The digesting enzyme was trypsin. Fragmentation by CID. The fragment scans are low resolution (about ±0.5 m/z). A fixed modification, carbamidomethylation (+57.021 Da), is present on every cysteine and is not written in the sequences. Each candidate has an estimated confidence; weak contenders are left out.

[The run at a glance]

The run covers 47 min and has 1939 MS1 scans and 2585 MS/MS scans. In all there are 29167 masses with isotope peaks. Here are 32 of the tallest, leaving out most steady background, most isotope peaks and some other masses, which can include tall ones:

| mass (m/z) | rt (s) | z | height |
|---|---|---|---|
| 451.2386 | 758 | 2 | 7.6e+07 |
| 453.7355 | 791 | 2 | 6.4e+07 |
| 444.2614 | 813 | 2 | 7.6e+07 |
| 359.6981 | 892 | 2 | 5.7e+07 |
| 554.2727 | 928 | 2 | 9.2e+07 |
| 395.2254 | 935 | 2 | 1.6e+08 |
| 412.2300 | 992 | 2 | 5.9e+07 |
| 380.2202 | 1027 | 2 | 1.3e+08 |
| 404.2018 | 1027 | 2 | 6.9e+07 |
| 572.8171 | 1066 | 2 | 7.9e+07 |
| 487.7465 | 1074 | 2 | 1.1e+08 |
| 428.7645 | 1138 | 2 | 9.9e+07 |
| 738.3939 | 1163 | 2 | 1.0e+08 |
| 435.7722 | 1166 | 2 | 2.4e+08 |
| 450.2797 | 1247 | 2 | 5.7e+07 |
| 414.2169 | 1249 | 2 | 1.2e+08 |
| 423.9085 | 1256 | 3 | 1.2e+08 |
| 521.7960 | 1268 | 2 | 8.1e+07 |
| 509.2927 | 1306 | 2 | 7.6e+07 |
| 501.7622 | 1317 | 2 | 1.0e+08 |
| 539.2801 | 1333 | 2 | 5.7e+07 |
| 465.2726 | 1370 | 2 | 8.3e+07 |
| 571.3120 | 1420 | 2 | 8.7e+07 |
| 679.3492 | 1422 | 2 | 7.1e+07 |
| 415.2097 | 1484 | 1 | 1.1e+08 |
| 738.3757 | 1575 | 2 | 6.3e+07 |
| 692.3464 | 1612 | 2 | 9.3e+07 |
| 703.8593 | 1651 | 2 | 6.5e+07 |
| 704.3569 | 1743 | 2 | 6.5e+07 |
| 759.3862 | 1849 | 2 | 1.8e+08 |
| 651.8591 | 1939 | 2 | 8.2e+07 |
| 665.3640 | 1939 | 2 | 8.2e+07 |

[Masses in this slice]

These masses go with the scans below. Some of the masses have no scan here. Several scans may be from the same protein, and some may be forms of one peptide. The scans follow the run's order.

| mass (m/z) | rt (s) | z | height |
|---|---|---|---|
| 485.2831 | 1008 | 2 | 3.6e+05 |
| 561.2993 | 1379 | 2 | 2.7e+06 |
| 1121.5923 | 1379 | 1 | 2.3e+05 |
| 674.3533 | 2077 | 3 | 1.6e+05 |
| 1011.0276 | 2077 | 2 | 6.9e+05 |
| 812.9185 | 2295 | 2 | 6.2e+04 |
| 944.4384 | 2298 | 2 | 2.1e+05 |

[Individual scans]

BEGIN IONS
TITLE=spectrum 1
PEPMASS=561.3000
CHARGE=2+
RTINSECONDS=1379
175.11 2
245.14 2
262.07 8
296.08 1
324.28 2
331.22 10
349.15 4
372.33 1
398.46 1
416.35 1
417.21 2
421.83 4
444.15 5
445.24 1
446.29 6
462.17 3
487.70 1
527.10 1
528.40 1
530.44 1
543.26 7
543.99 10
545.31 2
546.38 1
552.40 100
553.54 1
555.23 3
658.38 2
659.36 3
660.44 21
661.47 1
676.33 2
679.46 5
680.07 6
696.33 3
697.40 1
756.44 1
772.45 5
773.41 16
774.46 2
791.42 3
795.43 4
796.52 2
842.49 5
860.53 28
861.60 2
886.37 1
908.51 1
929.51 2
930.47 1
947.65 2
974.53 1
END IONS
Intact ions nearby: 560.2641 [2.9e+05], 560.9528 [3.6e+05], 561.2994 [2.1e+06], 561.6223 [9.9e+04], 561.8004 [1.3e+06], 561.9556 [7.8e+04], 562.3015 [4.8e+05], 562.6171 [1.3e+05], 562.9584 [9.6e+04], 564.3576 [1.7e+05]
Likeliest peptide: FNSLTLDGVR, 99%
Peaks accounted for: precursor-H2O++ (552.40), y8 (860.53), y6 (660.44), y7 (773.41), y3 (331.22), b2 (262.07), y4 (446.29), b4-H2O (444.15), y8-H2O (842.49), y8-H2O++ (421.83), b3 (349.15), b7 (791.42), b4 (462.17), b6-NH3 (659.36), b5-H2O (545.31), b6 (676.33), b9-H2O (929.51), b2-NH3 (245.14), y8 M+1 (861.60), y6 M+1 (661.47), b5-H2O M+1 (546.38)

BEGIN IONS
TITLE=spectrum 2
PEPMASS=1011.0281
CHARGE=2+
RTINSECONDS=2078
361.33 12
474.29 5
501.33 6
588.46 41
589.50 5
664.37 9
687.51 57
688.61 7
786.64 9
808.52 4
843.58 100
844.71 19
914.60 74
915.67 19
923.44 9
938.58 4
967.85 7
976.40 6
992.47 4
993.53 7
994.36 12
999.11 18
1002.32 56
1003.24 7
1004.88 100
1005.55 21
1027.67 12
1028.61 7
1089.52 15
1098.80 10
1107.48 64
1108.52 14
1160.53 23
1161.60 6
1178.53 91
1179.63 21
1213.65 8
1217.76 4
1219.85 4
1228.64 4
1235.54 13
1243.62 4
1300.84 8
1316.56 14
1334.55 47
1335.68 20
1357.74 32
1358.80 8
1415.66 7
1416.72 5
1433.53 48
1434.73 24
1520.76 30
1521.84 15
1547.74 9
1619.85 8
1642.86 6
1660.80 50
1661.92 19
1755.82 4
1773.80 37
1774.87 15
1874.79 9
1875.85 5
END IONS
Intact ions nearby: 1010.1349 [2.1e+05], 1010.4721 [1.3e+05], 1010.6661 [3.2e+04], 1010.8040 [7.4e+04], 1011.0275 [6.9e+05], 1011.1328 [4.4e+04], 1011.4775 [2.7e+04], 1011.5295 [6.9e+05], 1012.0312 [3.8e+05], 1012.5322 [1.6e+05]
Likeliest peptide: DGASAVYGSDAIAGVVNIITK, 99%
Peaks accounted for: y8 (843.58), b13 (1178.53), y9 (914.60), b12 (1107.48), y6 (687.51), precursor-H2O++ (1002.32), b18 (1660.80), b16 (1433.53), b15 (1334.55), y5 (588.46), b19 (1773.80), y14 (1357.74), y15 (1520.76), b16 M+1 (1434.73), b13-H2O (1160.53), b13 M+1 (1179.63), b15 M+1 (1335.68), y9 M+1 (915.67), y8 M+1 (844.71), b18 M+1 (1661.92), b12-H2O (1089.52), y15 M+1 (1521.84), b19 M+1 (1774.87), b15-H2O (1316.56), b12 M+1 (1108.52), b14 (1235.54), y3 (361.33), y10 (1027.67), b11 (994.36), y11 (1098.80), b17 (1547.74), y7 (786.64), b10 (923.44), b7 (664.37), b20 (1874.79), y14 M+1 (1358.80), y12 (1213.65), y13 (1300.84), y16 (1619.85), y6 M+1 (688.61), y10 M+1 (1028.61), b16-H2O (1415.66), b18-H2O (1642.86), b6 (501.33), b11-H2O (976.40), b13-H2O M+1 (1161.60), b16-H2O M+1 (1416.72), y4 (474.29), b20 M+1 (1875.85), y5 M+1 (589.50), b9 (808.52), b19-H2O (1755.82)

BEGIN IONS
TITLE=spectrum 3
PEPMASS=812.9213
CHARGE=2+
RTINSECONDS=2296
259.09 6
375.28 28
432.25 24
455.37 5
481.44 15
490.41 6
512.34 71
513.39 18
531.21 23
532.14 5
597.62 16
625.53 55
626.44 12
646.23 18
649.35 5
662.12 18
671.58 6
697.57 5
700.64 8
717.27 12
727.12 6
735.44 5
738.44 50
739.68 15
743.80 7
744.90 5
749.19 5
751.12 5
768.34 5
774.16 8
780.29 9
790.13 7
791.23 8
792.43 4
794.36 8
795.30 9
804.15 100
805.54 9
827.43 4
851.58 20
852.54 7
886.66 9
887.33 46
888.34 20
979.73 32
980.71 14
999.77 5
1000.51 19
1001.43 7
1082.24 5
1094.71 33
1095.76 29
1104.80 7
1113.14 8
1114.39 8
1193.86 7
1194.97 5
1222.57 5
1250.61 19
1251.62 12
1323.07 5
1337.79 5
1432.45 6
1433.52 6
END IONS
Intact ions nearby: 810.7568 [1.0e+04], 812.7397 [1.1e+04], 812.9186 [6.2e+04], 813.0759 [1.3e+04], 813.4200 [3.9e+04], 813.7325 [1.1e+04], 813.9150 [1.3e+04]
Likeliest peptide: (+42.01)-MEEADRILIHSLR, 99%
Peaks accounted for: precursor-H2O++ (804.15), y4 (512.34), y5 (625.53), y6 (738.44), b7 (887.33), y3 (375.28), b3 (432.25), b7 M+1 (888.34), y7 (851.58), b8 (1000.51), b10 (1250.61), y4 M+1 (513.39), y11++ (662.12), y10++ (597.62), y5 M+1 (626.44), b10 M+1 (1251.62), b8 M+1 (1001.43), y10 (1193.86), y9-H2O (1104.80), y7 M+1 (852.54), y10 M+1 (1194.97), a10 (1222.57), b11 (1337.79)

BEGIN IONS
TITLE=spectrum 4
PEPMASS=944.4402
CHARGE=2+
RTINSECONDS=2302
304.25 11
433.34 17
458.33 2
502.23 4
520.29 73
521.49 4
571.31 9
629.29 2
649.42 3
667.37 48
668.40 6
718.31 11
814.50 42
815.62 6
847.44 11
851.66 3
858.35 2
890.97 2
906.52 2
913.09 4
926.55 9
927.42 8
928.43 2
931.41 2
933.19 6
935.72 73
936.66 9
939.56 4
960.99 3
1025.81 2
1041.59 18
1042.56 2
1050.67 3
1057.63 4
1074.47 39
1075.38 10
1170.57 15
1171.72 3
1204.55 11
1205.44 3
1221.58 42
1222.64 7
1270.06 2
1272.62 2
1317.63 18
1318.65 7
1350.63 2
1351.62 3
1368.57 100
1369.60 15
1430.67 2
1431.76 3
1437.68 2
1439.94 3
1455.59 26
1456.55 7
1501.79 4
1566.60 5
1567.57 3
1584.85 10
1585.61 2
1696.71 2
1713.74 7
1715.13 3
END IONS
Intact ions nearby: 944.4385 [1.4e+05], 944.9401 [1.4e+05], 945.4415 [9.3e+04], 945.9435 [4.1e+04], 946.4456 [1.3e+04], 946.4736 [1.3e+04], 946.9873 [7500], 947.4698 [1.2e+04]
Likeliest peptide: DAAEALFQ(+0.98)NLFFSEER, 99%
Peaks accounted for: b12 (1368.57), y4 (520.29), precursor-H2O++ (935.72), y5 (667.37), y6 (814.50), b11 (1221.58), b10 (1074.47), b13 (1455.59), y8 (1041.59), y10 (1317.63), y3 (433.34), b12 M+1 (1369.60), y9 (1170.57), y2 (304.25), b7 (718.31), b8 (847.44), b11-NH3 (1204.55), b10 M+1 (1075.38), b14 (1584.85), b6 (571.31), b13 M+1 (1456.55), y10 M+1 (1318.65), b11 M+1 (1222.64), b15 (1713.74), y5 M+1 (668.40), y6 M+1 (815.62), b14-H2O (1566.60), y12 (1501.79), b10-NH3 (1057.63), y4-H2O (502.23), b12-NH3 (1351.62), y5-H2O (649.42), y9 M+1 (1171.72), b11-NH3 M+1 (1205.44), b14-H2O M+1 (1567.57), y14++ (851.66), y8 M+1 (1042.56), b13-H2O (1437.68), b12-H2O (1350.63), b5 (458.33), b15-NH3 (1696.71)

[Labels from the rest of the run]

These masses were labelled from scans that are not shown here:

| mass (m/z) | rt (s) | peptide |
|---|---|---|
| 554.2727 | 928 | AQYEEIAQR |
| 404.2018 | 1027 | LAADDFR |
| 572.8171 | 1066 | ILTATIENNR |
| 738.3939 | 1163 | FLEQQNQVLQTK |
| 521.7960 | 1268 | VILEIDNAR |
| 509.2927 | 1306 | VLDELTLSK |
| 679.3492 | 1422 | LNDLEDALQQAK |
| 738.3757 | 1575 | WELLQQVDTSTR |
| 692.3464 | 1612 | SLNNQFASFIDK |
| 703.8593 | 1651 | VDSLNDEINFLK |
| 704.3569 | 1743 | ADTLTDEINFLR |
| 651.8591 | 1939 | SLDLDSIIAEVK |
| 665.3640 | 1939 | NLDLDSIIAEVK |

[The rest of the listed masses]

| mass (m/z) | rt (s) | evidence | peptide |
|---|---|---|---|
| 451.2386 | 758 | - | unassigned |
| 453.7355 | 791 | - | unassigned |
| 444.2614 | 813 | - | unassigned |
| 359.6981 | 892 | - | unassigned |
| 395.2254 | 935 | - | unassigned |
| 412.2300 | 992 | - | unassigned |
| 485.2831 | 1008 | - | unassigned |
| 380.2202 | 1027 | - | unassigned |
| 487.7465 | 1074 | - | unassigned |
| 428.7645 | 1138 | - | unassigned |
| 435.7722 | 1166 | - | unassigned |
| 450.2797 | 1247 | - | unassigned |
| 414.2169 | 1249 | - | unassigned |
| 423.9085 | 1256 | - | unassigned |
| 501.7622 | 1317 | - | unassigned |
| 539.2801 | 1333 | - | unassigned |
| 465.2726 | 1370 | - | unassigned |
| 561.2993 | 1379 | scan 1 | FNSLTLDGVR |
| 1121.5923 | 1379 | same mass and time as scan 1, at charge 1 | FNSLTLDGVR |
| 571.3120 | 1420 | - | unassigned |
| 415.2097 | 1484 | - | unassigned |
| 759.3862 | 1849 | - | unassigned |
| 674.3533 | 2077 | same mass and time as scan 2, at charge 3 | DGASAVYGSDAIAGVVNIITK |
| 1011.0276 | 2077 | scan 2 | DGASAVYGSDAIAGVVNIITK |
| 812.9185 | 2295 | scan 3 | (+42.01)-MEEADRILIHSLR |
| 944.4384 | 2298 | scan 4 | DAAEALFQ(+0.98)NLFFSEER |